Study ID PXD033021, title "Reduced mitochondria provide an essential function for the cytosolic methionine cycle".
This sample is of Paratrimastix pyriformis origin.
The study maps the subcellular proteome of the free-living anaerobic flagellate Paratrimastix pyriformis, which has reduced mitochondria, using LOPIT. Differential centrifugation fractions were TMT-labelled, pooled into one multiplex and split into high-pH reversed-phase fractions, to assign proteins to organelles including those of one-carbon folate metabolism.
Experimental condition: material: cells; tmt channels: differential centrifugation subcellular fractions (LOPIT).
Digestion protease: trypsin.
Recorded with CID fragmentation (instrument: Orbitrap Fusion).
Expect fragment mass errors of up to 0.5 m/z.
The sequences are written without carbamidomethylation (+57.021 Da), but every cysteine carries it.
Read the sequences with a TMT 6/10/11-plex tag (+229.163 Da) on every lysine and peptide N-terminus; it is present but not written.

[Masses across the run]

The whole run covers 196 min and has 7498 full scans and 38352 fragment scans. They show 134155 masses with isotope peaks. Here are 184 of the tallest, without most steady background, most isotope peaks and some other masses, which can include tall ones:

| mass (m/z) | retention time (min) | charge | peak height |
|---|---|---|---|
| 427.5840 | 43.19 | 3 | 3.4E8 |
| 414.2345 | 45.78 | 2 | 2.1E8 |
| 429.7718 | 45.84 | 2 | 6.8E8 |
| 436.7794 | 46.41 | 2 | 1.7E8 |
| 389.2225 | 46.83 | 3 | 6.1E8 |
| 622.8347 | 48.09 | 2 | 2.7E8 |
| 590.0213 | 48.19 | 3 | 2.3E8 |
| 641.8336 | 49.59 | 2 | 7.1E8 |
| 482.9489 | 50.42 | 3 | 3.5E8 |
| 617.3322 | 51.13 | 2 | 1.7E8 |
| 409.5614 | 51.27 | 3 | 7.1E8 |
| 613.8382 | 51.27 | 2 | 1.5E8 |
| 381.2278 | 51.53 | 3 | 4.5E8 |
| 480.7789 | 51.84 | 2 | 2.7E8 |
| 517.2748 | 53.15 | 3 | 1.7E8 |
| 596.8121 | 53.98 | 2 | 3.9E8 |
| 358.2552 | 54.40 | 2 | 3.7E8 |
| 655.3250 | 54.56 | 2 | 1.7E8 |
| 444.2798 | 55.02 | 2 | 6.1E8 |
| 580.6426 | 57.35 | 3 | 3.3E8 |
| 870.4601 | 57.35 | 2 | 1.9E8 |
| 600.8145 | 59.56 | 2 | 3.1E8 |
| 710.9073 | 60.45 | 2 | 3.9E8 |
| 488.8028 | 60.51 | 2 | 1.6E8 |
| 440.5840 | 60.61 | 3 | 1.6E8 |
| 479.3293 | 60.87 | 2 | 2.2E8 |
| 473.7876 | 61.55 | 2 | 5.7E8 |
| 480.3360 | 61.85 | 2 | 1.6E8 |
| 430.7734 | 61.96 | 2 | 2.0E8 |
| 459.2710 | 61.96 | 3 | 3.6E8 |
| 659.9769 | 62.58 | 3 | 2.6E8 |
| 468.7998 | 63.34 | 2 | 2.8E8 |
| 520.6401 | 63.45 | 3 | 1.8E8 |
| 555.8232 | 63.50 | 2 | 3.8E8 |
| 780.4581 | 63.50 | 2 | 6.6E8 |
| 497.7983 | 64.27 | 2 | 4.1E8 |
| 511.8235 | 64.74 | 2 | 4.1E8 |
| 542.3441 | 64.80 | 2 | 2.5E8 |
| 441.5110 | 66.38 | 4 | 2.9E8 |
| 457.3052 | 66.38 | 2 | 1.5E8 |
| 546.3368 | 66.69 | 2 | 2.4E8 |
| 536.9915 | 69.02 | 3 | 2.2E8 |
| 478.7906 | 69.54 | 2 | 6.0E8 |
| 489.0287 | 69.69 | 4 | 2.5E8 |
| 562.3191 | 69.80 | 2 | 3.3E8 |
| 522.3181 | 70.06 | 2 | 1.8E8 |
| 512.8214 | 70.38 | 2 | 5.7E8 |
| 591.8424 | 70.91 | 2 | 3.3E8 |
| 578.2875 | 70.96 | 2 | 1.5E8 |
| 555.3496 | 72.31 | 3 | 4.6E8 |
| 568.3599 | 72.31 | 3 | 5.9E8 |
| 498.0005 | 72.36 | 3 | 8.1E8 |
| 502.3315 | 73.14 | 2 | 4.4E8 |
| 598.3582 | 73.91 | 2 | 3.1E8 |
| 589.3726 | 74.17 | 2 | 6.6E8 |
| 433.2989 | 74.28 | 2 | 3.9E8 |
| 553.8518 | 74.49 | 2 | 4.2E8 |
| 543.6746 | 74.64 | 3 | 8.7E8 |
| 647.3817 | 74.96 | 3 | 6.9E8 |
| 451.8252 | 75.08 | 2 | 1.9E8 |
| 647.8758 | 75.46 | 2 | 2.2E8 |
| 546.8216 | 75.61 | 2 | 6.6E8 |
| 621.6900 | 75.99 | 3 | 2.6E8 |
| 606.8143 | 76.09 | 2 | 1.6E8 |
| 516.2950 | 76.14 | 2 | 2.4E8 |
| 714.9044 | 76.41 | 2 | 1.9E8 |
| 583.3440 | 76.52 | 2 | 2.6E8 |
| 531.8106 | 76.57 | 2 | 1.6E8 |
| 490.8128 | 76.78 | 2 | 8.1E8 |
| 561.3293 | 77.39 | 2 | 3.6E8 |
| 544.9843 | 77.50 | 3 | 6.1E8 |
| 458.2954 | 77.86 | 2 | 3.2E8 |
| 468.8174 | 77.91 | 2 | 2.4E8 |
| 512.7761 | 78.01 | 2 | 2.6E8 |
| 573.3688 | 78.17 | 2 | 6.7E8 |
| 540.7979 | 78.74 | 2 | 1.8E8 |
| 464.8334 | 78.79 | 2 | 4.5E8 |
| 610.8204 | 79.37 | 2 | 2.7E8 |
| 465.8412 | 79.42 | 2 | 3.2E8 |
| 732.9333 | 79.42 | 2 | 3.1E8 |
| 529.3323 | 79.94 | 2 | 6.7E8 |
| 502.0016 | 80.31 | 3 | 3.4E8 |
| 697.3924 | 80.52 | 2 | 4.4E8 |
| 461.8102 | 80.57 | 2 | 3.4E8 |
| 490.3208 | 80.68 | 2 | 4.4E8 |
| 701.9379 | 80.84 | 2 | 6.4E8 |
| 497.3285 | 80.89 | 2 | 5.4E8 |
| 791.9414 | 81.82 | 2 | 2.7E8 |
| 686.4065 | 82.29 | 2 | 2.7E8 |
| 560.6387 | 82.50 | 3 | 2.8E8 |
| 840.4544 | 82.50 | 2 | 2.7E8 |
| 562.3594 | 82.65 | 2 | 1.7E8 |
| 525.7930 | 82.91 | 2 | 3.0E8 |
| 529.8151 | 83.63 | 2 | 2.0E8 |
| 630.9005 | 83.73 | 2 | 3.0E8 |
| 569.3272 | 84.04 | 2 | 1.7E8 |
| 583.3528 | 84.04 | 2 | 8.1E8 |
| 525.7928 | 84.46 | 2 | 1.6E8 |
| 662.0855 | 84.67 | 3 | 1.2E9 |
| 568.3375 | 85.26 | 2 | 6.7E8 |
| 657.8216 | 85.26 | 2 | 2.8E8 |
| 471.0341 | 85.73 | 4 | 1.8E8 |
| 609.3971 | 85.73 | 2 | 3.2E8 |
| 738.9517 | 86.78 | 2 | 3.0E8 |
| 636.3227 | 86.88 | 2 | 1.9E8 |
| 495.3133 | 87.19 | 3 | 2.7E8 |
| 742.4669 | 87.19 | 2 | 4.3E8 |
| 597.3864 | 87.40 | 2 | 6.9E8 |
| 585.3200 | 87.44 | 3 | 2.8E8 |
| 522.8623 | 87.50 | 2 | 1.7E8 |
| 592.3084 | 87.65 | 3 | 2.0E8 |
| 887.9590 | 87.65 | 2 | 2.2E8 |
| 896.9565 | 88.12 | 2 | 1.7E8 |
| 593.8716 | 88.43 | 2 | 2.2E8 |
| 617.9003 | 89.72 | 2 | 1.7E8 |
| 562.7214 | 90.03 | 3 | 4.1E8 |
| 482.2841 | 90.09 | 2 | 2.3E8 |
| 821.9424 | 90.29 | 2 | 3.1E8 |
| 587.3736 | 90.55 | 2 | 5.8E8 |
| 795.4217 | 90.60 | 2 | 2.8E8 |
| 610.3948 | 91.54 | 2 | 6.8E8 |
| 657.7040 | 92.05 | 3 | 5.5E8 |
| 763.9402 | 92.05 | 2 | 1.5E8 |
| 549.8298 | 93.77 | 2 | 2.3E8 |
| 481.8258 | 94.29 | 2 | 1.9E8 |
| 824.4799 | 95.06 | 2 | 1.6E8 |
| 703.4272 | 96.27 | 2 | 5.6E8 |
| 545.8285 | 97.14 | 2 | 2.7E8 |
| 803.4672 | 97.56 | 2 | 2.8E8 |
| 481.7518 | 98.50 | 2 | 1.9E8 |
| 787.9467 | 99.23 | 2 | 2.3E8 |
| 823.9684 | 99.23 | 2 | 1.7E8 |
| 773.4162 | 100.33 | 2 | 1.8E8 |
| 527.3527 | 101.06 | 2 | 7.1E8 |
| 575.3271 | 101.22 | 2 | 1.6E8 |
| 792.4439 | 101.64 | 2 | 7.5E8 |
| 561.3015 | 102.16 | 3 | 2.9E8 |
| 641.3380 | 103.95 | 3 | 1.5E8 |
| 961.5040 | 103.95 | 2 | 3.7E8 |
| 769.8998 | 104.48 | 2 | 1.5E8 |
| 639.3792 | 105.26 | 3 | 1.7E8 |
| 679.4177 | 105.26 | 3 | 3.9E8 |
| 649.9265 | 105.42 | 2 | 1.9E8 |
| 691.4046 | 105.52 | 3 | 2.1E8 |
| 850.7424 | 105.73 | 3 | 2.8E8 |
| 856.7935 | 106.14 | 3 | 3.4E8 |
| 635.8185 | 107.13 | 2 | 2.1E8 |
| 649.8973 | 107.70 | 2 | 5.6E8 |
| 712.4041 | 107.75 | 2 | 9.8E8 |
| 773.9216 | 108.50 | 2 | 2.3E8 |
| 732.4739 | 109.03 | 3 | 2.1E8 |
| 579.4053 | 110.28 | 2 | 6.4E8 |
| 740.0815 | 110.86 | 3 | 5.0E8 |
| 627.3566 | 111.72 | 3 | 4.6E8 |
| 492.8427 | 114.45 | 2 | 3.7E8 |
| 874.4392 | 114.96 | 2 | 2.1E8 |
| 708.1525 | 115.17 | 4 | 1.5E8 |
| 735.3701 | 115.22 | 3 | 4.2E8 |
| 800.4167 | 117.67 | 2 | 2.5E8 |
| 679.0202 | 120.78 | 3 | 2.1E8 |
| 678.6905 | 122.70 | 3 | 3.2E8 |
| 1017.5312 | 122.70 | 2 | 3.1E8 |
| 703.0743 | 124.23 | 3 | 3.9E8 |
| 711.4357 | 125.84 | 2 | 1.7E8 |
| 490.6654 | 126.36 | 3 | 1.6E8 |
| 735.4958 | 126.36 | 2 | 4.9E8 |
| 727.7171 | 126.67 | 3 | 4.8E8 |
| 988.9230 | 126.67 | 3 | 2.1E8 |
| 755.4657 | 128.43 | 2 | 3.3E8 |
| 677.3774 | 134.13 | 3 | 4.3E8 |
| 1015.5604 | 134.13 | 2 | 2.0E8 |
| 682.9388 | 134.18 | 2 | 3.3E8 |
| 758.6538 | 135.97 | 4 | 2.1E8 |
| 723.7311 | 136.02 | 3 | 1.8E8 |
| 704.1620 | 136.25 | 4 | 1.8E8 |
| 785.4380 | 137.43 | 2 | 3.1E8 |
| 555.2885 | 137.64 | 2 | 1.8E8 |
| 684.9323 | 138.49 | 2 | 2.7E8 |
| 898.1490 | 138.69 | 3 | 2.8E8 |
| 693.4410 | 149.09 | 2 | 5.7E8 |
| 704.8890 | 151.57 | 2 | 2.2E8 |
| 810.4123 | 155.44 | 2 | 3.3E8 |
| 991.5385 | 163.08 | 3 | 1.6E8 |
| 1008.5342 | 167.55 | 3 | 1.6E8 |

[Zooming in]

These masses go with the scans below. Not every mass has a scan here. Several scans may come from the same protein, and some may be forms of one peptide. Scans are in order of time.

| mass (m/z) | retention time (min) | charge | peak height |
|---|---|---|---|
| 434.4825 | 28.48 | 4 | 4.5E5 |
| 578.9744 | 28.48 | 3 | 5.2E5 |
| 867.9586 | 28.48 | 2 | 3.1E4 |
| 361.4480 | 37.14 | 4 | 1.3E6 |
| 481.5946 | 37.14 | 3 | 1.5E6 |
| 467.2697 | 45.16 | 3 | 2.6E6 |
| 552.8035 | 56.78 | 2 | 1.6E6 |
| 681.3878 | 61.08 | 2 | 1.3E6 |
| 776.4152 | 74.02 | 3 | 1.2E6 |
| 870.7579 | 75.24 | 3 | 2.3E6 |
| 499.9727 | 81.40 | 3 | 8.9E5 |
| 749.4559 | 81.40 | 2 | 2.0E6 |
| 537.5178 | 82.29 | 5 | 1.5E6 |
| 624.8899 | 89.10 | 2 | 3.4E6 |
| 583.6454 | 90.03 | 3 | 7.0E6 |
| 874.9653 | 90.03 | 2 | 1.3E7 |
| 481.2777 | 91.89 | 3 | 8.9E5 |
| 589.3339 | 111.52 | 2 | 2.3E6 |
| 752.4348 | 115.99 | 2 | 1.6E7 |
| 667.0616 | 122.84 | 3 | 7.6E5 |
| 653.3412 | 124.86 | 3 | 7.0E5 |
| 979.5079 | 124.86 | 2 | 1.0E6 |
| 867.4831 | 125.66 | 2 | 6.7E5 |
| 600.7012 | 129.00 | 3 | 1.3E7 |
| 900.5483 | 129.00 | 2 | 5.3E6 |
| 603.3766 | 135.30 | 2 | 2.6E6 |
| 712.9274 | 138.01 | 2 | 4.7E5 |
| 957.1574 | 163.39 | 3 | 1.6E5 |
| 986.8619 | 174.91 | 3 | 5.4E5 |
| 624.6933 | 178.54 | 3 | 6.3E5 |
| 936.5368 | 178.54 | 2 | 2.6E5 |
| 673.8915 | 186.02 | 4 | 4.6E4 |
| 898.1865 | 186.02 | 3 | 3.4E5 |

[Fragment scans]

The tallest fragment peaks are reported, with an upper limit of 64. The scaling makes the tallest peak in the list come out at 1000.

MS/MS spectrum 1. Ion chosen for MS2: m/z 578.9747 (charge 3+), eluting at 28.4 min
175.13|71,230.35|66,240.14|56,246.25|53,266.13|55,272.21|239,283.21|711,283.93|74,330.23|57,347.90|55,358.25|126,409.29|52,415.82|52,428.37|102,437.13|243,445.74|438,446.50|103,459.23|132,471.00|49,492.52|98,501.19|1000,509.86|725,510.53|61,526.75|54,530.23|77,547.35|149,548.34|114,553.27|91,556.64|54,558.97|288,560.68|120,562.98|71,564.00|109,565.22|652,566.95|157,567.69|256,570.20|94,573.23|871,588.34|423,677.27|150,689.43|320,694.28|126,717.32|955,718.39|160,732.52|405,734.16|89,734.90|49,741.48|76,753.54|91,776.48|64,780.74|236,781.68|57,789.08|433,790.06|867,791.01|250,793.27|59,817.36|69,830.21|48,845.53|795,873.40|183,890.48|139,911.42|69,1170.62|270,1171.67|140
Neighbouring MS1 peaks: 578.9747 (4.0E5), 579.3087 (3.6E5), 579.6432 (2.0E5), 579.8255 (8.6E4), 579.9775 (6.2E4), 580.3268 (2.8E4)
Interpreted peaks:
* 175.13 = y1
* 272.21 = y2
* 428.37 = y3
* 565.22 = y4
* 283.21 = y4++
* 694.28 = y5
* 347.90 = y5++
* 890.48 = y7
* 445.74 = y7++
* 509.86 = y8++
* 689.43 = y11++
* 358.25 = b1
* 459.23 = b2
* 588.34 = b3
* 717.32 = b4
* 845.53 = b5
* 1170.62 = b8
* 732.52 = b10++
* 780.74 = b11++
* 547.35 = y4-H2O
* 776.48 = y6-NH3
* 330.23 = a1
* 573.23 = prec-H2O+++
* 718.39 = b4 M+1
* 1171.67 = b8 M+1
Possible identities:
* QTEEQPVEHRPR (prob. 99%)

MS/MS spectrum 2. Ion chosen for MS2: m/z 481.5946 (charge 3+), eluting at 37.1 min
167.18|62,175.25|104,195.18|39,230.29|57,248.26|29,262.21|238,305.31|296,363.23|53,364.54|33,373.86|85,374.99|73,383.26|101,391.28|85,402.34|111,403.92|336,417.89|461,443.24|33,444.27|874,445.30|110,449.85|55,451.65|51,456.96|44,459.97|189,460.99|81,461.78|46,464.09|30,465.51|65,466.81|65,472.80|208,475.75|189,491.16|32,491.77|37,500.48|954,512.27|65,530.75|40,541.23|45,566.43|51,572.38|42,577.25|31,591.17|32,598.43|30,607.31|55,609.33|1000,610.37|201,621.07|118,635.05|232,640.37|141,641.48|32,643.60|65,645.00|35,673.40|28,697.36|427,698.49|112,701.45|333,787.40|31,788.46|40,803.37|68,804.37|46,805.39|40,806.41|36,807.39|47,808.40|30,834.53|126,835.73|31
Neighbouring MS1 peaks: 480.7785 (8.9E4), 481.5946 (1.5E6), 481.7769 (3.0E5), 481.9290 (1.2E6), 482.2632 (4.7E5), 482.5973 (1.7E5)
Interpreted peaks:
* 175.25 = y1
* 383.26 = y3
* 512.27 = y4
* 609.33 = y5
* 305.31 = y5++
* 373.86 = y6++
* 803.37 = y7
* 402.34 = y7++
* 500.48 = y9++
* 444.27 = b2
* 640.37 = b4
* 697.36 = b5
* 834.53 = b6
* 417.89 = b6++
* 530.75 = b8++
* 566.43 = b9++
* 635.05 = b10++
* 475.75 = prec-H2O+++
* 445.30 = b2 M+1
* 610.37 = y5 M+1
* 641.48 = b4 M+1
* 698.49 = b5 M+1
* 835.73 = b6 M+1
Possible identities:
* VDPVGHPEAHR (prob. 99%)

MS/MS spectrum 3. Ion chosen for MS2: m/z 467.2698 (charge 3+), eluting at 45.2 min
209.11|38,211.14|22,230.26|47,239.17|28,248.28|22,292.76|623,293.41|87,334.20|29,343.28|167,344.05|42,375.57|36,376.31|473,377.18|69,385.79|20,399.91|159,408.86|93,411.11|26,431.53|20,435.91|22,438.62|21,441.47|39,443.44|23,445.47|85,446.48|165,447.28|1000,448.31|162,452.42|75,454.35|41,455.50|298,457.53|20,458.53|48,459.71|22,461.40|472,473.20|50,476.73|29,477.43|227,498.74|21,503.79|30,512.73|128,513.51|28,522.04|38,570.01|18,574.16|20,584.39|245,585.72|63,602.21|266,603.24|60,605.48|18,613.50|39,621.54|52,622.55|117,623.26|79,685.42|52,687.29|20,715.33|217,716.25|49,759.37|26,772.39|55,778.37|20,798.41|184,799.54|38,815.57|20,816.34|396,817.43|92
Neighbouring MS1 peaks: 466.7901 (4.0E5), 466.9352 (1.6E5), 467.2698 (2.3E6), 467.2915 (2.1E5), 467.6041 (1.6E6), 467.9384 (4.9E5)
Interpreted peaks:
* 376.31 = y1
* 447.28 = y2
* 584.39 = y3
* 292.76 = y3++
* 685.42 = y4
* 343.28 = y4++
* 798.41 = y5
* 473.20 = b2
* 602.21 = b3
* 715.33 = b4
* 816.34 = b5
* 408.86 = b5++
* 477.43 = b6++
* 512.73 = b7++
* 399.91 = y5++ or b5-H2O++
* 461.40 = prec-H2O+++
* 377.18 = y1 M+1
* 448.31 = y2 M+1
* 603.24 = b3 M+1
* 716.25 = b4 M+1
* 799.54 = y5 M+1
* 817.43 = b5 M+1
Possible identities:
* NEELTHAK (prob. 99%)

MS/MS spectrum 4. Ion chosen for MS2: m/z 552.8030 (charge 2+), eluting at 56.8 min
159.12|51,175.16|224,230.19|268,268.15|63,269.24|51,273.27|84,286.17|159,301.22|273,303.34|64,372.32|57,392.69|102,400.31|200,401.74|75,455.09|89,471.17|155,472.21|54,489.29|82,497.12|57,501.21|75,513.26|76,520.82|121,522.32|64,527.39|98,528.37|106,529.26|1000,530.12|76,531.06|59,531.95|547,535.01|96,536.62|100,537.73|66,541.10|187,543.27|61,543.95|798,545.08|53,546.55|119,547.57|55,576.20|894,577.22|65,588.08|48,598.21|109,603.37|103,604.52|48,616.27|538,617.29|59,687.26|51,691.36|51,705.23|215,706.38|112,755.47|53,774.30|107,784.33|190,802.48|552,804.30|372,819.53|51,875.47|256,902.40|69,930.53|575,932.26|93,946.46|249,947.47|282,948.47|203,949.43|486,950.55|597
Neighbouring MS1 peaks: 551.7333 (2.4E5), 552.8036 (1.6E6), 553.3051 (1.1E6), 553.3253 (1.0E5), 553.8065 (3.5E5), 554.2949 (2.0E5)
Interpreted peaks:
* 175.16 = y1
* 303.34 = y2
* 489.29 = y3
* 576.20 = y4
* 705.23 = y5
* 804.30 = y6
* 301.22 = b1
* 400.31 = b2
* 529.26 = b3
* 616.27 = b4
* 802.48 = b5
* 930.53 = b6
* 286.17 = y2-NH3
* 471.17 = y3-H2O
* 687.26 = y5-H2O
* 598.21 = b4-H2O
* 784.33 = b5-H2O
* 273.27 = a1
* 372.32 = a2
* 501.21 = a3
* 902.40 = a6
* 543.95 = prec-H2O++
* 159.12 = W immonium
* 530.12 = b3 M+1
* 577.22 = y4 M+1
* 617.29 = b4 M+1
* 706.38 = y5 M+1
Possible identities:
* AVESWQR (prob. 99%)

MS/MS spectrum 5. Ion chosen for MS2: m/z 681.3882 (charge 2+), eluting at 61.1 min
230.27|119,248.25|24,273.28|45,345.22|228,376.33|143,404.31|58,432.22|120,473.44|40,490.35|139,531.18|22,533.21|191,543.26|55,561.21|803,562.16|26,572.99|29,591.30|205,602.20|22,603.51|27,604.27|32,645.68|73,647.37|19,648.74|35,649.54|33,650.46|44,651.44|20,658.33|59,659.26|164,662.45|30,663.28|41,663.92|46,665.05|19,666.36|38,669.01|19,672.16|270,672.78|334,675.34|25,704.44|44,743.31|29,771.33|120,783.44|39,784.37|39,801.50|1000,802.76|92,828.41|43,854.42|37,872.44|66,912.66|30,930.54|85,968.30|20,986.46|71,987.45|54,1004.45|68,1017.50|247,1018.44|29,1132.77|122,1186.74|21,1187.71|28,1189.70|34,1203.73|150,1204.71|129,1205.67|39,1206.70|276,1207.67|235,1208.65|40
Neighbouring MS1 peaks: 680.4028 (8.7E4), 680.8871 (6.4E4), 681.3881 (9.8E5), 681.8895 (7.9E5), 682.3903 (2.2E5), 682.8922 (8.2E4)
Interpreted peaks:
* 376.33 = y1
* 490.35 = y2
* 591.30 = y3
* 704.44 = y4
* 801.50 = y5
* 930.54 = y6
* 1017.50 = y7
* 345.22 = b1
* 432.22 = b2
* 561.21 = b3
* 658.33 = b4
* 771.33 = b5
* 872.44 = b6
* 986.46 = b7
* 783.44 = y5-H2O
* 543.26 = b3-H2O
* 854.42 = b6-H2O
* 404.31 = a2
* 533.21 = a3
* 672.78 = prec-H2O++
* 562.16 = b3 M+1
* 987.45 = b7 M+1
* 1018.44 = y7 M+1
Possible identities:
* DSEPLTNK (prob. 99%)

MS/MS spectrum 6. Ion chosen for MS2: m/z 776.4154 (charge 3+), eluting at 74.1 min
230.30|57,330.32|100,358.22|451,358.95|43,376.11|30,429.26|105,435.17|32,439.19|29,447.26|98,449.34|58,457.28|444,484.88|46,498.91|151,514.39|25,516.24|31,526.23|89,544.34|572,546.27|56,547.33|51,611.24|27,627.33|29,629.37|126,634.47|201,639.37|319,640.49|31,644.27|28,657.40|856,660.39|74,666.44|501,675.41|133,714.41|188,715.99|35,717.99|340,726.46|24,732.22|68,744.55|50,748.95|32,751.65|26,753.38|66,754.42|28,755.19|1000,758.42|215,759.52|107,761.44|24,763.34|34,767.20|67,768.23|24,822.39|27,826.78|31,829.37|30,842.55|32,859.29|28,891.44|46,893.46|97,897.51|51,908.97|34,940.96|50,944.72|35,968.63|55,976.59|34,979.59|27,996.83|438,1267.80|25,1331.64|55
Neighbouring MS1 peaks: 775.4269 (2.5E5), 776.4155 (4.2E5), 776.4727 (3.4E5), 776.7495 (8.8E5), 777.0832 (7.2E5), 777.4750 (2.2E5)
Interpreted peaks:
* 376.11 = y1
* 447.26 = y2
* 546.27 = y3
* 675.41 = y4
* 822.39 = y5
* 893.46 = y6
* 1331.64 = y10
* 666.44 = y10++
* 715.99 = y11++
* 842.55 = y14++
* 644.27 = b3
* 897.51 = b6
* 449.34 = b6++
* 996.83 = b7
* 498.91 = b7++
* 660.39 = b10++
* 717.99 = b11++
* 753.38 = b12++
* 891.44 = b14++
* 940.96 = b15++
* 358.22 = y1-H2O
* 429.26 = y2-H2O
* 627.33 = b3-NH3
* 979.59 = b7-NH3
Possible identities:
* EREPGVVPPEDAM(+15.99)EVAK (prob. 99%)

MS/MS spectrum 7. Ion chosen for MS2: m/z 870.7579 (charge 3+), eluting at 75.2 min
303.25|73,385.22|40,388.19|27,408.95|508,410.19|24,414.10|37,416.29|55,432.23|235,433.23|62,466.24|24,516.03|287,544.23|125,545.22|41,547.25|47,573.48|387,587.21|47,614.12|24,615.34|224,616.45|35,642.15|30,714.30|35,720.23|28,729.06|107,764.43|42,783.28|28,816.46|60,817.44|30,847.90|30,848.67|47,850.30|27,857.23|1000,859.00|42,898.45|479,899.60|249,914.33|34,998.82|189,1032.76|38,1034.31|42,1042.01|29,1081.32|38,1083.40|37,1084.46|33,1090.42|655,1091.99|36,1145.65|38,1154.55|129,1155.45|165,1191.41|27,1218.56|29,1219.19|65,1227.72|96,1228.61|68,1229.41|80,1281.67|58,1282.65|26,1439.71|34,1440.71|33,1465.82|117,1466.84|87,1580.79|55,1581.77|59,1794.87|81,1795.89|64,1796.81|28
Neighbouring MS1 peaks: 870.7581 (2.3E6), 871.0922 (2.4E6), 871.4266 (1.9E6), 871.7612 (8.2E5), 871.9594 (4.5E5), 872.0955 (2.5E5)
Interpreted peaks:
* 303.25 = y3
* 432.23 = y4
* 547.25 = y5
* 816.46 = y7
* 408.95 = y7++
* 466.24 = y8++
* 516.03 = y9++
* 573.48 = y10++
* 729.06 = y13++
* 764.43 = y14++
* 857.23 = y16++
* 998.82 = y19++
* 416.29 = b2
* 544.23 = b3
* 615.34 = b4
* 783.28 = b6
* 898.45 = b7
* 1083.40 = b9
* 1465.82 = b13
* 1580.79 = b14
* 1794.87 = b16
* 1032.76 = b18++
* 1090.42 = b19++
* 1218.56 = b22++
* 1439.71 = y13-NH3
* 847.90 = y16-H2O++
* 388.19 = a2
* 1154.55 = b10 or b20++
* 433.23 = y4 M+1
* 545.22 = b3 M+1
* 616.45 = b4 M+1
* 817.44 = y7 M+1
* 899.60 = b7 M+1
* 1440.71 = y13-NH3 M+1
* 1466.84 = b13 M+1
* 1581.77 = b14 M+1
* 1795.89 = b16 M+1
Possible identities:
* GEQAPADGQAPVDDVDLRDEGAR (prob. 99%)

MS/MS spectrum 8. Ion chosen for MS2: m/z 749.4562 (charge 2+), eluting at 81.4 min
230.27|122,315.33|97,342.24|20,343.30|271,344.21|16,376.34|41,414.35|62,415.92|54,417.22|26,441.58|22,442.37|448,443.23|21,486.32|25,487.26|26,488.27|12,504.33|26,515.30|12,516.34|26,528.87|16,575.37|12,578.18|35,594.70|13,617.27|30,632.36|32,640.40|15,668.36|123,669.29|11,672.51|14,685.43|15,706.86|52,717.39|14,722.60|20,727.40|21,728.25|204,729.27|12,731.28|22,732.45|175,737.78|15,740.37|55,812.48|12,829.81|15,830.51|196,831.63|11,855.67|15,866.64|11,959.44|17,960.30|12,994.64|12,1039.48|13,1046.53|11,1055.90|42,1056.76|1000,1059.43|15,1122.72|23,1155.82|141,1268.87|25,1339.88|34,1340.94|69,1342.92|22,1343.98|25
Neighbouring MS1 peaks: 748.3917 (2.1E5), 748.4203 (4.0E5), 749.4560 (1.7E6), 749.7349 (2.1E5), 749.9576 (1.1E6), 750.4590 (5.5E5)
Interpreted peaks:
* 376.34 = y1
* 504.33 = y2
* 575.37 = y3
* 632.36 = y4
* 830.51 = y6
* 415.92 = y6++
* 1056.76 = y8
* 1155.82 = y9
* 343.30 = b1
* 442.37 = b2
* 668.36 = b4
* 994.64 = b8
* 1122.72 = b9
* 486.32 = y2-H2O
* 487.26 = y2-NH3
* 315.33 = a1
* 414.35 = a2
* 443.23 = b2 M+1
* 669.29 = b4 M+1
* 831.63 = y6 M+1
Possible identities:
* LVPEPTGAQK (prob. 99%)

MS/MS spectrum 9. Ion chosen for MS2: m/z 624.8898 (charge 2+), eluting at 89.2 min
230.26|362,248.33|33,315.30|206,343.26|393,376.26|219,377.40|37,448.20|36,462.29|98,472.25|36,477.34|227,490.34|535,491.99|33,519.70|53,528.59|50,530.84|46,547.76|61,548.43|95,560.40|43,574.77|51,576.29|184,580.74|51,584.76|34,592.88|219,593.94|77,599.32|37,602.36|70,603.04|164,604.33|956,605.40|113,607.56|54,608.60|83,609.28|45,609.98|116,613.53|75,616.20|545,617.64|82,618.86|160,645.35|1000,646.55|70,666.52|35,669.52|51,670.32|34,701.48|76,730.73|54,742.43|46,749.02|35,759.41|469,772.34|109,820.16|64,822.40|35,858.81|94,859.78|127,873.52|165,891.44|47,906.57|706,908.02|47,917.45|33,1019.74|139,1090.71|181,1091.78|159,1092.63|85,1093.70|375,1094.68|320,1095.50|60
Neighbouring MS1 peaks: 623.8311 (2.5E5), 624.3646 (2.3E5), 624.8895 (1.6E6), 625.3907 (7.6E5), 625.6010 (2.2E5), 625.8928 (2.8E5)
Interpreted peaks:
* 376.26 = y1
* 477.34 = y2
* 548.43 = y3
* 645.35 = y4
* 759.41 = y5
* 906.57 = y6
* 343.26 = b1
* 490.34 = b2
* 604.33 = b3
* 701.48 = b4
* 772.34 = b5
* 873.52 = b6
* 742.43 = y5-NH3
* 472.25 = b2-H2O
* 315.30 = a1
* 462.29 = a2
* 576.29 = a3
* 616.20 = prec-H2O++
* 377.40 = y1 M+1
* 605.40 = b3 M+1
Possible identities:
* LFNPATK (prob. 99%)

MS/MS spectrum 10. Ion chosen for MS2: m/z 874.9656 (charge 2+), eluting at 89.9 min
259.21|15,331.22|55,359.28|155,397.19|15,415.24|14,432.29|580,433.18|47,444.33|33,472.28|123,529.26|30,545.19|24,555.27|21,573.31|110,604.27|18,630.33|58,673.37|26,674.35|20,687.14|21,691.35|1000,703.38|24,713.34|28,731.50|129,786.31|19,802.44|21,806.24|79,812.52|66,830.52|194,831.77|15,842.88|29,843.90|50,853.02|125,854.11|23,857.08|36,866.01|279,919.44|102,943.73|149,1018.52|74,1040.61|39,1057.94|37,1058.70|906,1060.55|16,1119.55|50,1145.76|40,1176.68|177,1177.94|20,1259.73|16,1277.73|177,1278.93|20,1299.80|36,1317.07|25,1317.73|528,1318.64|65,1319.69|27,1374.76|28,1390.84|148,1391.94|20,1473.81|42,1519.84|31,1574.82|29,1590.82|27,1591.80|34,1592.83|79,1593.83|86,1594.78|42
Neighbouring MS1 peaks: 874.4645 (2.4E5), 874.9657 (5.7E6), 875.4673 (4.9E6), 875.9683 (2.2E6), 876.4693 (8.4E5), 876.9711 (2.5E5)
Interpreted peaks:
* 432.29 = y4
* 604.27 = y6
* 691.35 = y7
* 806.24 = y8
* 919.44 = y9
* 1018.52 = y10
* 1119.55 = y11
* 1176.68 = y12
* 1277.73 = y13
* 1390.84 = y14
* 359.28 = b1
* 472.28 = b2
* 573.31 = b3
* 630.33 = b4
* 731.50 = b5
* 830.52 = b6
* 943.73 = b7
* 1058.70 = b8
* 1145.76 = b9
* 1317.73 = b11
* 1374.76 = b12
* 1473.81 = b13
* 1574.82 = b14
* 259.21 = y2-NH3
* 415.24 = y4-NH3
* 529.26 = y5-H2O
* 673.37 = y7-H2O
* 1259.73 = y13-H2O
* 555.27 = b3-H2O
* 713.34 = b5-H2O
* 812.52 = b6-H2O
* 1040.61 = b8-H2O
* 1299.80 = b11-H2O
* 331.22 = a1
* 444.33 = a2
* 703.38 = a5
* 802.44 = a6
* 866.01 = prec-H2O++
* 433.18 = y4 M+1
* 1318.64 = b11 M+1
* 1391.94 = y14 M+1
Possible identities:
* ELTGTVIDSGDGVTR (prob. 99%)

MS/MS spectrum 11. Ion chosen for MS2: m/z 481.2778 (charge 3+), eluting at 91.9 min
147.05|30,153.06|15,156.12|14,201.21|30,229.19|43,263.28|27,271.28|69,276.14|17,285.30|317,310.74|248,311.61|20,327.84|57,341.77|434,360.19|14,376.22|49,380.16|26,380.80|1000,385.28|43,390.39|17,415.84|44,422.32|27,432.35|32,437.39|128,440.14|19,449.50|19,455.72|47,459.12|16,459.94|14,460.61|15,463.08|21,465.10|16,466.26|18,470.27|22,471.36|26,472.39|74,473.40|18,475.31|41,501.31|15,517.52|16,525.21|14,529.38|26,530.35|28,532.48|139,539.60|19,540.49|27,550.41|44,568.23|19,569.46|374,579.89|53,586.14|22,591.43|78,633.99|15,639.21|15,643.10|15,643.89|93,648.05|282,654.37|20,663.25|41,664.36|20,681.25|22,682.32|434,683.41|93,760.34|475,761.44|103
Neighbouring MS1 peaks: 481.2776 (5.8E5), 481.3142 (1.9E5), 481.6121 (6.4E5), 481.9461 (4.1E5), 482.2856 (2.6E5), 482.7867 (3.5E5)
Interpreted peaks:
* 385.28 = y3
* 532.48 = y4
* 663.25 = y5
* 760.34 = y6
* 380.80 = y6++
* 437.39 = y7++
* 432.35 = b2
* 569.46 = b3
* 285.30 = b3++
* 682.32 = b4
* 341.77 = b4++
* 529.38 = b7++
* 683.41 = b4 M+1
* 761.44 = y6 M+1
Possible identities:
* TTHLPMFPIR (prob. 99%)

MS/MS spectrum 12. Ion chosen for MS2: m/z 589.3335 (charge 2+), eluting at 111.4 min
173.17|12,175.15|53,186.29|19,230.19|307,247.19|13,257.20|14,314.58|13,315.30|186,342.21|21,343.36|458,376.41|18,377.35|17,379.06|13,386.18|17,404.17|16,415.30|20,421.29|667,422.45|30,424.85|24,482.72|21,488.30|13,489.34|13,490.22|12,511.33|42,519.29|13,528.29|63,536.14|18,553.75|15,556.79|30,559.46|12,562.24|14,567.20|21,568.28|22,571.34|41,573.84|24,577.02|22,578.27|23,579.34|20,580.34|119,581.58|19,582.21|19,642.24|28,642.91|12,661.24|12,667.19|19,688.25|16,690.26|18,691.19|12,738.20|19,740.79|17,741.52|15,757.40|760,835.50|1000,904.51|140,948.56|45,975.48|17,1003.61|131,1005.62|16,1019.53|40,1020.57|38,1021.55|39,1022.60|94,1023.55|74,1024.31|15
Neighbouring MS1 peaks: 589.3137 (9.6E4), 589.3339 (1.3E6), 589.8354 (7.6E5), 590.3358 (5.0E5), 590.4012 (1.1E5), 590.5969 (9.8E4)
Interpreted peaks:
* 175.15 = y1
* 421.29 = y3
* 835.50 = y7
* 343.36 = b1
* 511.33 = b3
* 757.40 = b5
* 904.51 = b6
* 1003.61 = b7
* 315.30 = a1
* 580.34 = prec-H2O++
Possible identities:
* LPAMDFVR (prob. 99%)

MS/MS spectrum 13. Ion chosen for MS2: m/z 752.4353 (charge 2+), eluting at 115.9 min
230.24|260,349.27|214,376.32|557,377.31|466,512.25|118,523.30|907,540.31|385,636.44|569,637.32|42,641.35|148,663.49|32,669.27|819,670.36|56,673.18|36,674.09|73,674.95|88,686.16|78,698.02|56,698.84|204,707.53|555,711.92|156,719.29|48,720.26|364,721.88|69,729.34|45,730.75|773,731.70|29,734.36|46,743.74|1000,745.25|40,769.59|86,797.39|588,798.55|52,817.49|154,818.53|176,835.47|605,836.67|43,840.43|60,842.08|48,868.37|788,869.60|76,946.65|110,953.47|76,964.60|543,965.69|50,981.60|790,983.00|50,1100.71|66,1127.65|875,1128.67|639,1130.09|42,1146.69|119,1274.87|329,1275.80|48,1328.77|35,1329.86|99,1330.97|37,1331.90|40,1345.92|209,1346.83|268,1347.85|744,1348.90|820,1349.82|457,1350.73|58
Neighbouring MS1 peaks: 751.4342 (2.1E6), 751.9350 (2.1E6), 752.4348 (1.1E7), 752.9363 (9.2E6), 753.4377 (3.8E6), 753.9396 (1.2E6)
Interpreted peaks:
* 376.32 = y1
* 523.30 = y2
* 636.44 = y3
* 707.53 = y4
* 835.47 = y5
* 964.60 = y6
* 1127.65 = y7
* 540.31 = b2
* 669.27 = b3
* 797.39 = b4
* 868.37 = b5
* 981.60 = b6
* 817.49 = y5-H2O
* 818.53 = y5-NH3
* 946.65 = y6-H2O
* 349.27 = a1
* 512.25 = a2
* 641.35 = a3
* 840.43 = a5
* 953.47 = a6
* 1100.71 = a7
* 743.74 = prec-H2O++
* 637.32 = y3 M+1
* 670.36 = b3 M+1
* 798.55 = b4 M+1
* 965.69 = y6 M+1
Possible identities:
* FYEQALFK (prob. 99%)

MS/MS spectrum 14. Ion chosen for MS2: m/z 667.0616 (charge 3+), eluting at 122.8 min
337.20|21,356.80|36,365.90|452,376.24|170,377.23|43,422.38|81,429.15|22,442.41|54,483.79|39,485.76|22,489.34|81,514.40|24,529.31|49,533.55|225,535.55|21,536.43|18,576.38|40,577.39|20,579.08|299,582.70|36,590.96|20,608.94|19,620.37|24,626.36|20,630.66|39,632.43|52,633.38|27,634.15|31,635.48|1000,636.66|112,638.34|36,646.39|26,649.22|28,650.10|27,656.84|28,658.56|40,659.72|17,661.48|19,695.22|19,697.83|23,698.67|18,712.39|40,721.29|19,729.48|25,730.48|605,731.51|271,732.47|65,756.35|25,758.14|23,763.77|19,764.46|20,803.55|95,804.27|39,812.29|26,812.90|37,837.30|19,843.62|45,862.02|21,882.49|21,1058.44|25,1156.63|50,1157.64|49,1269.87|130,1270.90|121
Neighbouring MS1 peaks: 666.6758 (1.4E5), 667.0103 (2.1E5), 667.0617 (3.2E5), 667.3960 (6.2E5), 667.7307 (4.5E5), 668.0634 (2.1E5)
Interpreted peaks:
* 376.24 = y1
* 489.34 = y2
* 576.38 = y3
* 730.48 = y5
* 365.90 = y5++
* 843.62 = y6
* 422.38 = y6++
* 442.41 = b2
* 529.31 = b8++
* 1156.63 = b9
* 579.08 = b9++
* 1269.87 = b10
* 635.48 = b10++
* 620.37 = b4-H2O
* 803.55 = b14-H2O++
* 377.23 = y1 M+1
* 577.39 = y3 M+1
* 731.51 = y5 M+1
* 1270.90 = b10 M+1
Possible identities:
* VIPVSDGCVIPGSIK (prob. 99%)

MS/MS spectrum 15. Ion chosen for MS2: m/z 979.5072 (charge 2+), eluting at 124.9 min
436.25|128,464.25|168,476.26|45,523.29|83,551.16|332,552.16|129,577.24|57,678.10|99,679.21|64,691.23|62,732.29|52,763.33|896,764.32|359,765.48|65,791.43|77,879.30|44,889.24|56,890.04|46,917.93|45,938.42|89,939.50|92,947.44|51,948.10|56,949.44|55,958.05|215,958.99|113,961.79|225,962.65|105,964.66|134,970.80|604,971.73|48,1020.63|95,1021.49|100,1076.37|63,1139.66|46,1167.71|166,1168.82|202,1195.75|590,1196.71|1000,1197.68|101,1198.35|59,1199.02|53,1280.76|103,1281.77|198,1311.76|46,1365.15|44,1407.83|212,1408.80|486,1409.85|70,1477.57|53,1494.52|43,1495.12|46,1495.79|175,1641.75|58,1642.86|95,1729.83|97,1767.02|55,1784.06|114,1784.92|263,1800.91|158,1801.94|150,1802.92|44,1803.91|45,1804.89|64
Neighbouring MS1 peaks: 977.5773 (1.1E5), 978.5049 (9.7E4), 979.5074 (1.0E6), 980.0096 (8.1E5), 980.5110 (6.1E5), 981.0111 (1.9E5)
Interpreted peaks:
* 476.26 = y4
* 577.24 = y5
* 791.43 = y7
* 938.42 = y8
* 1195.75 = y11
* 1407.83 = y13
* 1641.75 = y15
* 464.25 = b2
* 551.16 = b3
* 763.33 = b5
* 1020.63 = b8
* 1167.71 = b9
* 1280.76 = b10
* 1784.06 = b15
* 436.25 = a2
* 523.29 = a3
* 1139.66 = a9
* 970.80 = prec-H2O++
* 552.16 = b3 M+1
* 764.32 = b5 M+1
Possible identities:
* SFSPDGSLFITTSVDR (prob. 99%)

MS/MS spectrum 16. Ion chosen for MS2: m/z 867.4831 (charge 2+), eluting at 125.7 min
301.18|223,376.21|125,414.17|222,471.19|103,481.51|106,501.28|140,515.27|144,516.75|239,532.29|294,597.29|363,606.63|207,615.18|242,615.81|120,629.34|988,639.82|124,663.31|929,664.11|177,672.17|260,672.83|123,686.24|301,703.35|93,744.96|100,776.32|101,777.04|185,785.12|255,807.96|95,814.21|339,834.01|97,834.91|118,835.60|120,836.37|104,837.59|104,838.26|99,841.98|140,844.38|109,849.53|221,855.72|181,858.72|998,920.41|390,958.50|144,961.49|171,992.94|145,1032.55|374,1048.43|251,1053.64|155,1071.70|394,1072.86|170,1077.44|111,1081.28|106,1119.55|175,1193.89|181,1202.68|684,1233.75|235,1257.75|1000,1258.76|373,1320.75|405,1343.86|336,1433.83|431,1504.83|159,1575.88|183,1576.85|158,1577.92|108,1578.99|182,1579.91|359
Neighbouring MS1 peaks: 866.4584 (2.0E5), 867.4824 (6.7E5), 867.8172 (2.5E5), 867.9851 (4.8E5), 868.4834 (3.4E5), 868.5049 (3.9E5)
Interpreted peaks:
* 532.29 = y4
* 663.31 = y5
* 776.32 = y6
* 920.41 = y8
* 1048.43 = y9
* 1119.55 = y10
* 1233.75 = y11
* 1320.75 = y12
* 1433.83 = y13
* 301.18 = b1
* 414.17 = b2
* 501.28 = b3
* 615.18 = b4
* 686.24 = b5
* 814.21 = b6
* 958.50 = b8
* 1071.70 = b9
* 1202.68 = b10
* 515.27 = y4-NH3
* 597.29 = b4-H2O
* 1053.64 = b9-H2O
* 858.72 = prec-H2O++
* 1072.86 = b9 M+1
Possible identities:
* ALSNAQGSLMPFLR (prob. 99%)

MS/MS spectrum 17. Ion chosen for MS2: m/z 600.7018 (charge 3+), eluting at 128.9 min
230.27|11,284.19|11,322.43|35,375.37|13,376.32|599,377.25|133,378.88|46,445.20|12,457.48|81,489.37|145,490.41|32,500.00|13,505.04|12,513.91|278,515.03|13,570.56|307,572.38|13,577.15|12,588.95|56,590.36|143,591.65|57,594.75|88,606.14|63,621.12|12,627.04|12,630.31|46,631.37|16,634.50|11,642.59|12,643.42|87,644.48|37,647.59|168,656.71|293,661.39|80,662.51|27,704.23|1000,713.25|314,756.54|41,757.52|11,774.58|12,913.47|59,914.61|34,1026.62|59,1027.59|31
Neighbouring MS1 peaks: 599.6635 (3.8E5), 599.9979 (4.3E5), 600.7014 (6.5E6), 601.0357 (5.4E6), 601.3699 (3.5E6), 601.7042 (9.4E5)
Interpreted peaks:
* 376.32 = y1
* 489.37 = y2
* 590.36 = y3
* 661.39 = y4
* 630.31 = b4
* 913.47 = b7
* 457.48 = b7++
* 1026.62 = b8
* 513.91 = b8++
* 570.56 = b9++
* 656.71 = b11++
* 713.25 = b12++
* 643.42 = y4-H2O
* 756.54 = y5-H2O
* 647.59 = b11-H2O++
* 704.23 = b12-H2O++
* 594.75 = prec-H2O+++
* 377.25 = y1 M+1
* 490.41 = y2 M+1
* 631.37 = b4 M+1
* 662.51 = y4 M+1
* 757.52 = y5-H2O M+1
* 914.61 = b7 M+1
* 1027.59 = b8 M+1
Possible identities:
* ETVAPEGLLATLK (prob. 99%)

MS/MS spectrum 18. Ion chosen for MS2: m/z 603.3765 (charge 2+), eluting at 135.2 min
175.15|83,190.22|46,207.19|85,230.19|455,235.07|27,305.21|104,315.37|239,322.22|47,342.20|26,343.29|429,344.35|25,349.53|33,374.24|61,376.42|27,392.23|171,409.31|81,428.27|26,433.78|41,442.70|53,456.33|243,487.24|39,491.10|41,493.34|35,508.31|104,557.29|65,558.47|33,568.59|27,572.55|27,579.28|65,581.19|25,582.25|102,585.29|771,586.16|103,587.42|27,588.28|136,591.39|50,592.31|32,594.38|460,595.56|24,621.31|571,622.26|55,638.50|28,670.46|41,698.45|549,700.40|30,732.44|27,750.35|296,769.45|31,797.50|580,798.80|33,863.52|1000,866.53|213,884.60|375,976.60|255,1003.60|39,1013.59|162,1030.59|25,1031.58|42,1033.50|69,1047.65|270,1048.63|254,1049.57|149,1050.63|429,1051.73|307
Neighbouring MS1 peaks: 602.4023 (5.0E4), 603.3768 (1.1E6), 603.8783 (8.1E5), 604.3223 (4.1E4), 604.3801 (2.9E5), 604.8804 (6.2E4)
Interpreted peaks:
* 175.15 = y1
* 322.22 = y2
* 409.31 = y3
* 508.31 = y4
* 621.31 = y5
* 750.35 = y6
* 863.52 = y7
* 343.29 = b1
* 456.33 = b2
* 585.29 = b3
* 698.45 = b4
* 797.50 = b5
* 884.60 = b6
* 1031.58 = b7
* 305.21 = y2-NH3
* 392.23 = y3-NH3
* 732.44 = y6-H2O
* 866.53 = b6-H2O
* 1013.59 = b7-H2O
* 315.37 = a1
* 428.27 = a2
* 557.29 = a3
* 670.46 = a4
* 1003.60 = a7
* 594.38 = prec-H2O++
* 586.16 = b3 M+1
* 622.26 = y5 M+1
Possible identities:
* ILELVSFR (prob. 99%)

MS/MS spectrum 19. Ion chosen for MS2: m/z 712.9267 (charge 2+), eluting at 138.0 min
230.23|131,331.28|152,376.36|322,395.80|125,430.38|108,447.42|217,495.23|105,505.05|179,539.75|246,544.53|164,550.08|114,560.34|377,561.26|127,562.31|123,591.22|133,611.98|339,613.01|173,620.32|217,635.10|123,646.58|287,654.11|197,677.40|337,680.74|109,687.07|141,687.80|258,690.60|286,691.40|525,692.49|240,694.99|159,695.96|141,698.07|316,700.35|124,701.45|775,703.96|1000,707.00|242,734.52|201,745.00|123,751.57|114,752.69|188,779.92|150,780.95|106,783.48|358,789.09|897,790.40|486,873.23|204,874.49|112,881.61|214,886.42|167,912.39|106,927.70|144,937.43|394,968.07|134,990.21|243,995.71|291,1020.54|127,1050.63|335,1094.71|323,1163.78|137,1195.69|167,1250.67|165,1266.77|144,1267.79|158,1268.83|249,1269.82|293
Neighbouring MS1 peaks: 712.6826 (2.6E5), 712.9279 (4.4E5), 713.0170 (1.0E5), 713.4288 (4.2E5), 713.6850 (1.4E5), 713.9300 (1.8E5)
Interpreted peaks:
* 734.52 = y6
* 881.61 = y7
* 995.71 = y8
* 1094.71 = y9
* 331.28 = b1
* 430.38 = b2
* 544.53 = b3
* 691.40 = b4
* 790.40 = b5
* 937.43 = b6
* 1050.63 = b7
* 1163.78 = b8
* 1250.67 = b9
* 703.96 = prec-H2O++
* 692.49 = b4 M+1
Possible identities:
* TVNFVFLISR (prob. 99%)

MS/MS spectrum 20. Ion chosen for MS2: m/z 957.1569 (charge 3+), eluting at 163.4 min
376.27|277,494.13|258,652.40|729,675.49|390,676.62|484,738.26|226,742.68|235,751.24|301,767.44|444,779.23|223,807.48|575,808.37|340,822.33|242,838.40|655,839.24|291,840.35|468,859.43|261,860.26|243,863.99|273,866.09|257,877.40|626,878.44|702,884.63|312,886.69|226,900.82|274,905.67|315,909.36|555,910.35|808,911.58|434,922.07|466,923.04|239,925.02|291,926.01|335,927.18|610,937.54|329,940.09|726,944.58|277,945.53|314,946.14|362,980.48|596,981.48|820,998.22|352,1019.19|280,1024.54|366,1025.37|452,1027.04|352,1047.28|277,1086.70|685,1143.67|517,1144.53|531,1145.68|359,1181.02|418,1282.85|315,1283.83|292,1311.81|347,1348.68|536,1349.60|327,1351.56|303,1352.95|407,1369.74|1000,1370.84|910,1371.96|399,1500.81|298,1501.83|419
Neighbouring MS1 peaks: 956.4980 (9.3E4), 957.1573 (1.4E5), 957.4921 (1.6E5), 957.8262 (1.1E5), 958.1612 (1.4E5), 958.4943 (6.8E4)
Interpreted peaks:
* 652.40 = y5
* 767.44 = y6
* 838.40 = y7
* 909.36 = y8
* 980.48 = y9
* 1143.67 = y10
* 1500.81 = y13
* 751.24 = y13++
* 675.49 = b4
* 877.40 = b6
* 1024.54 = b7
* 1369.74 = b10
* 807.48 = b12++
* 863.99 = b13++
* 945.53 = b14++
* 981.48 = b15++
* 859.43 = b6-H2O or y15++
* 839.24 = y7 M+1
* 1370.84 = b10 M+1
Possible identities:
* GLFQMAFEESPFLYAAADQVHLR (prob. 99%)

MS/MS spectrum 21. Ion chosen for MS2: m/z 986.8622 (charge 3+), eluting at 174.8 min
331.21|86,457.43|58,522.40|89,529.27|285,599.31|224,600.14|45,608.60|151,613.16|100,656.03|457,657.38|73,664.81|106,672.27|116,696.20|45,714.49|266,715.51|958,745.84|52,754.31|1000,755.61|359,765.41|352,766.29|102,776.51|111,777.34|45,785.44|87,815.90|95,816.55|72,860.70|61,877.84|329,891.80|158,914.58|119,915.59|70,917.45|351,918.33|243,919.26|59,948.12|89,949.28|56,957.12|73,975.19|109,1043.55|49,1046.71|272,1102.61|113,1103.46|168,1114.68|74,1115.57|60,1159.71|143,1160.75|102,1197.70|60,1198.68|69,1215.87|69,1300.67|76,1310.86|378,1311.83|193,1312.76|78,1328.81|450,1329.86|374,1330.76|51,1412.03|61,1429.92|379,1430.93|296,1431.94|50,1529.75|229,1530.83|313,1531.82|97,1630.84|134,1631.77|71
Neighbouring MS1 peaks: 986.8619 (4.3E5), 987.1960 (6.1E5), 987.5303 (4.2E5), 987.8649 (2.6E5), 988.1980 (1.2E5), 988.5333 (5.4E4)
Interpreted peaks:
* 331.21 = y3
* 529.27 = y5
* 657.38 = y6
* 754.31 = y7
* 917.45 = y8
* 1046.71 = y9
* 1159.71 = y10
* 1529.75 = y13
* 765.41 = y13++
* 1630.84 = y14
* 815.90 = y14++
* 672.27 = b4
* 785.44 = b5
* 914.58 = b6
* 1043.55 = b7
* 522.40 = b7++
* 1114.68 = b8
* 608.60 = b9++
* 1328.81 = b10
* 1429.92 = b11
* 715.51 = b11++
* 957.12 = b15++
* 1103.46 = b17++
* 1197.70 = b9-H2O
* 1310.86 = b10-H2O
* 891.80 = b14-H2O++
* 948.12 = b15-H2O++
* 915.59 = b6 M+1
* 918.33 = y8 M+1
* 1115.57 = b8 M+1
* 1160.75 = y10 M+1
* 1311.83 = b10-H2O M+1
* 1329.86 = b10 M+1
* 1430.93 = b11 M+1
* 1631.77 = y14 M+1
Possible identities:
* LSEILEEATLTPSWLEYPQPTGVR (prob. 99%)

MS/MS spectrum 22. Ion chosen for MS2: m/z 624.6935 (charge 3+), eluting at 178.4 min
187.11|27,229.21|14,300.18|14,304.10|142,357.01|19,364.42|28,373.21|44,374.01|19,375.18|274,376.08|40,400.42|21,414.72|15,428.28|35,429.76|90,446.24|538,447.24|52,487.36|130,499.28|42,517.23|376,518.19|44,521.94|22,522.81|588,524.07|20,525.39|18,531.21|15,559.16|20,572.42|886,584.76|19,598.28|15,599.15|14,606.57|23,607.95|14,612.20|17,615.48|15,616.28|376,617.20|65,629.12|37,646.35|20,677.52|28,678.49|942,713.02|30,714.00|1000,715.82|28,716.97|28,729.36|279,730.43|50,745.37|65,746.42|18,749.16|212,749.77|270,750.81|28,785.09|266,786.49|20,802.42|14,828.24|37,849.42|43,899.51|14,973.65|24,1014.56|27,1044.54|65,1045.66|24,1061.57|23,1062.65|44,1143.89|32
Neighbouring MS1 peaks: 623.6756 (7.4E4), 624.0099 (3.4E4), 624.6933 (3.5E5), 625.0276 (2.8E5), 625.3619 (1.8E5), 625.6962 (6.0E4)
Interpreted peaks:
* 304.10 = y2
* 375.18 = y3
* 446.24 = y4
* 517.23 = y5
* 616.28 = y6
* 729.36 = y7
* 899.51 = y9
* 1014.56 = y10
* 646.35 = b4
* 745.37 = b5
* 429.76 = b6++
* 487.36 = b7++
* 1044.54 = b8
* 522.81 = b8++
* 572.42 = b9++
* 678.49 = b11++
* 714.00 = b12++
* 749.77 = b13++
* 785.09 = b14++
* 849.42 = b15++
* 428.28 = y4-H2O
* 376.08 = y3 M+1
* 447.24 = y4 M+1
* 518.19 = y5 M+1
* 617.20 = y6 M+1
* 730.43 = y7 M+1
* 746.42 = b5 M+1
* 1045.66 = b8 M+1
Possible identities:
* SIESVLDAVLVAAAER (prob. 99%)

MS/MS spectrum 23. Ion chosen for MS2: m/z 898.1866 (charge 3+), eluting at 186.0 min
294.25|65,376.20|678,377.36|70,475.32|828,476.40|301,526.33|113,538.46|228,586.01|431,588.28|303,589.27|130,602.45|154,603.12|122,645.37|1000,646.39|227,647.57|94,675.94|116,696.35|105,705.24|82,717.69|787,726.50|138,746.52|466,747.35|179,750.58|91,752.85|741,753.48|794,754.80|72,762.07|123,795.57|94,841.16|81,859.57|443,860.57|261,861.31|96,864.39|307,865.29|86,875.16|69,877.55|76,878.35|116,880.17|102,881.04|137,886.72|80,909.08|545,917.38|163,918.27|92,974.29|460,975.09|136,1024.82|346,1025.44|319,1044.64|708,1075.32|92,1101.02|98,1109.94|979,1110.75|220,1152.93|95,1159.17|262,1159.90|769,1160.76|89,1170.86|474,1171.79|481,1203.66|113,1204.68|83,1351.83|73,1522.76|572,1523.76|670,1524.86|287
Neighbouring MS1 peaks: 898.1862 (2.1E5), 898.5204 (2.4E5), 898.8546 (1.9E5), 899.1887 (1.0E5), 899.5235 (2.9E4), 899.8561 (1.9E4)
Interpreted peaks:
* 376.20 = y1
* 475.32 = y2
* 588.28 = y3
* 645.37 = y4
* 746.52 = y5
* 859.57 = y6
* 1170.86 = y9
* 586.01 = y9++
* 864.39 = b5
* 1203.66 = b8
* 602.45 = b8++
* 675.94 = b9++
* 726.50 = b10++
* 1522.76 = b11
* 762.07 = b11++
* 861.31 = b13++
* 917.38 = b14++
* 974.29 = b15++
* 1024.82 = b16++
* 1109.94 = b18++
* 1159.17 = b19++
* 752.85 = b11-H2O++
* 377.36 = y1 M+1
* 476.40 = y2 M+1
* 589.27 = y3 M+1
* 646.39 = y4 M+1
* 747.35 = y5 M+1
* 860.57 = y6 M+1
* 865.29 = b5 M+1
* 1204.68 = b8 M+1
* 1523.76 = b11 M+1
Possible identities:
* MEIFNPIEFTAPTILTGIVK (prob. 99%)

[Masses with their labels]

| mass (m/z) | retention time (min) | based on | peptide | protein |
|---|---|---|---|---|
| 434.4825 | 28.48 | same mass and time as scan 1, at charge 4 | QTEEQPVEHRPR | Nucleolar protein of 40 kDa (A0ABQ8UBZ8) |
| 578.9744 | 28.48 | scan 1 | QTEEQPVEHRPR | Nucleolar protein of 40 kDa (A0ABQ8UBZ8) |
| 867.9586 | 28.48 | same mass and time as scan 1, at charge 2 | QTEEQPVEHRPR | Nucleolar protein of 40 kDa (A0ABQ8UBZ8) |
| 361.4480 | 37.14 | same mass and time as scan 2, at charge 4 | VDPVGHPEAHR | tRNA-splicing endonuclease positive effector (A0ABQ8U5S2) |
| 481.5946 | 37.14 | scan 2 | VDPVGHPEAHR | tRNA-splicing endonuclease positive effector (A0ABQ8U5S2) |
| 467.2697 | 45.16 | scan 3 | NEELTHAK | Actin-related protein 3 (A0ABQ8UU89) |
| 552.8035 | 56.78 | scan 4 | AVESWQR | tRNA-splicing endonuclease positive effector (A0ABQ8U5S2) |
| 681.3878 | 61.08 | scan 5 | DSEPLTNK | Trafficking protein particle complex subunit (A0ABQ8URW5) |
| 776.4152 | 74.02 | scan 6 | EREPGVVPPEDAM(+15.99)EVAK | Actin-related protein 3 (A0ABQ8UU89) |
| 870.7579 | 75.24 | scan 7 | GEQAPADGQAPVDDVDLRDEGAR | tRNA-splicing endonuclease positive effector (A0ABQ8U5S2) |
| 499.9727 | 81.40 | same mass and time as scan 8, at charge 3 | LVPEPTGAQK | Nucleolar protein of 40 kDa (A0ABQ8UBZ8) |
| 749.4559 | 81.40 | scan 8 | LVPEPTGAQK | Nucleolar protein of 40 kDa (A0ABQ8UBZ8) |
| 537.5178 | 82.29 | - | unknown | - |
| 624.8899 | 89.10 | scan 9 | LFNPATK | tRNA-splicing endonuclease positive effector (A0ABQ8U5S2) |
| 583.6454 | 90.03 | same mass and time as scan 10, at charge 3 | ELTGTVIDSGDGVTR | Actin-related protein 3 (A0ABQ8UU89) |
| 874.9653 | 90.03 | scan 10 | ELTGTVIDSGDGVTR | Actin-related protein 3 (A0ABQ8UU89) |
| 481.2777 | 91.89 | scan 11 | TTHLPMFPIR | Actin-related protein 3 (A0ABQ8UU89) |
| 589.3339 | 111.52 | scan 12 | LPAMDFVR | tRNA-splicing endonuclease positive effector (A0ABQ8U5S2) |
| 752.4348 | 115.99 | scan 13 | FYEQALFK | Actin-related protein 3 (A0ABQ8UU89) |
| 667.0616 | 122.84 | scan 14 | VIPVSDGCVIPGSIK | Actin-related protein 3 (A0ABQ8UU89) |
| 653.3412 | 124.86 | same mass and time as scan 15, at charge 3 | SFSPDGSLFITTSVDR | WS beta-transducin repeats protein (A0ABQ8UZB0) |
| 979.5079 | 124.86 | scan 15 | SFSPDGSLFITTSVDR | WS beta-transducin repeats protein (A0ABQ8UZB0) |
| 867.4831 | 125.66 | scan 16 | ALSNAQGSLMPFLR | tRNA-splicing endonuclease positive effector (A0ABQ8U5S2) |
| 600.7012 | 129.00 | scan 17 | ETVAPEGLLATLK | WS beta-transducin repeats protein (A0ABQ8UZB0) |
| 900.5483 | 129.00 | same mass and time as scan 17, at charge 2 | ETVAPEGLLATLK | WS beta-transducin repeats protein (A0ABQ8UZB0) |
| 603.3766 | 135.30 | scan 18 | ILELVSFR | Trafficking protein particle complex subunit (A0ABQ8URW5) |
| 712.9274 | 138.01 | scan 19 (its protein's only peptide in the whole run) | TVNFVFLISR | AP complex subunit sigma (A0ABQ9YMP2) (rests on one peptide) |
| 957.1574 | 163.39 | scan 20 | GLFQMAFEESPFLYAAADQVHLR | tRNA-splicing endonuclease positive effector (A0ABQ8U5S2) |
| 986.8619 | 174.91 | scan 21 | LSEILEEATLTPSWLEYPQPTGVR | Vps51 (A0ABQ8UI03) |
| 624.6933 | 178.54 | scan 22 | SIESVLDAVLVAAAER | Vps51 (A0ABQ8UI03) |
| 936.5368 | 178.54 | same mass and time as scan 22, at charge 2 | SIESVLDAVLVAAAER | Vps51 (A0ABQ8UI03) |
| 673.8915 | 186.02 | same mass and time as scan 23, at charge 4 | MEIFNPIEFTAPTILTGIVK | Vps51 (A0ABQ8UI03) |
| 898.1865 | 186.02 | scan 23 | MEIFNPIEFTAPTILTGIVK | Vps51 (A0ABQ8UI03) |

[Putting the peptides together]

- Scans 1 and 8: 2 peptides of Nucleolar protein of 40 kDa (PAPYR_7831, A0ABQ8UBZ8). These scans cover residues 206-215 and 482-493 of its 618 residues.
- Scans 2, 4, 7, 9, 12, 16 and 20: 7 peptides of tRNA-splicing endonuclease positive effector (PAPYR_10549, A0ABQ8U5S2). These scans cover residues 2430-2436, 2730-2752, 2952-2965, 2995-3009, 3133-3155 and 3167-3177 of its 3214 residues.
- Scans 3, 6, 10, 11, 13 and 14: 6 peptides of Actin-related protein 3 (PAPYR_697, A0ABQ8UU89). These scans cover residues 67-76, 89-96, 159-188, 207-223 and 348-355 of its 414 residues.
- Scans 5 and 18: 2 peptides of Trafficking protein particle complex subunit (PAPYR_1562, A0ABQ8URW5). These scans cover residues 67-74 and 117-124 of its 163 residues.
- Scans 15 and 17: 2 peptides of WS beta-transducin repeats protein (PAPYR_721, A0ABQ8UZB0). These scans cover residues 72-84 and 94-109 of its 394 residues.
- Scans 21, 22 and 23: 3 peptides of Vps51 (PAPYR_5388, A0ABQ8UI03). These scans cover residues 880-903, 969-988 and 1031-1046 of its 1069 residues.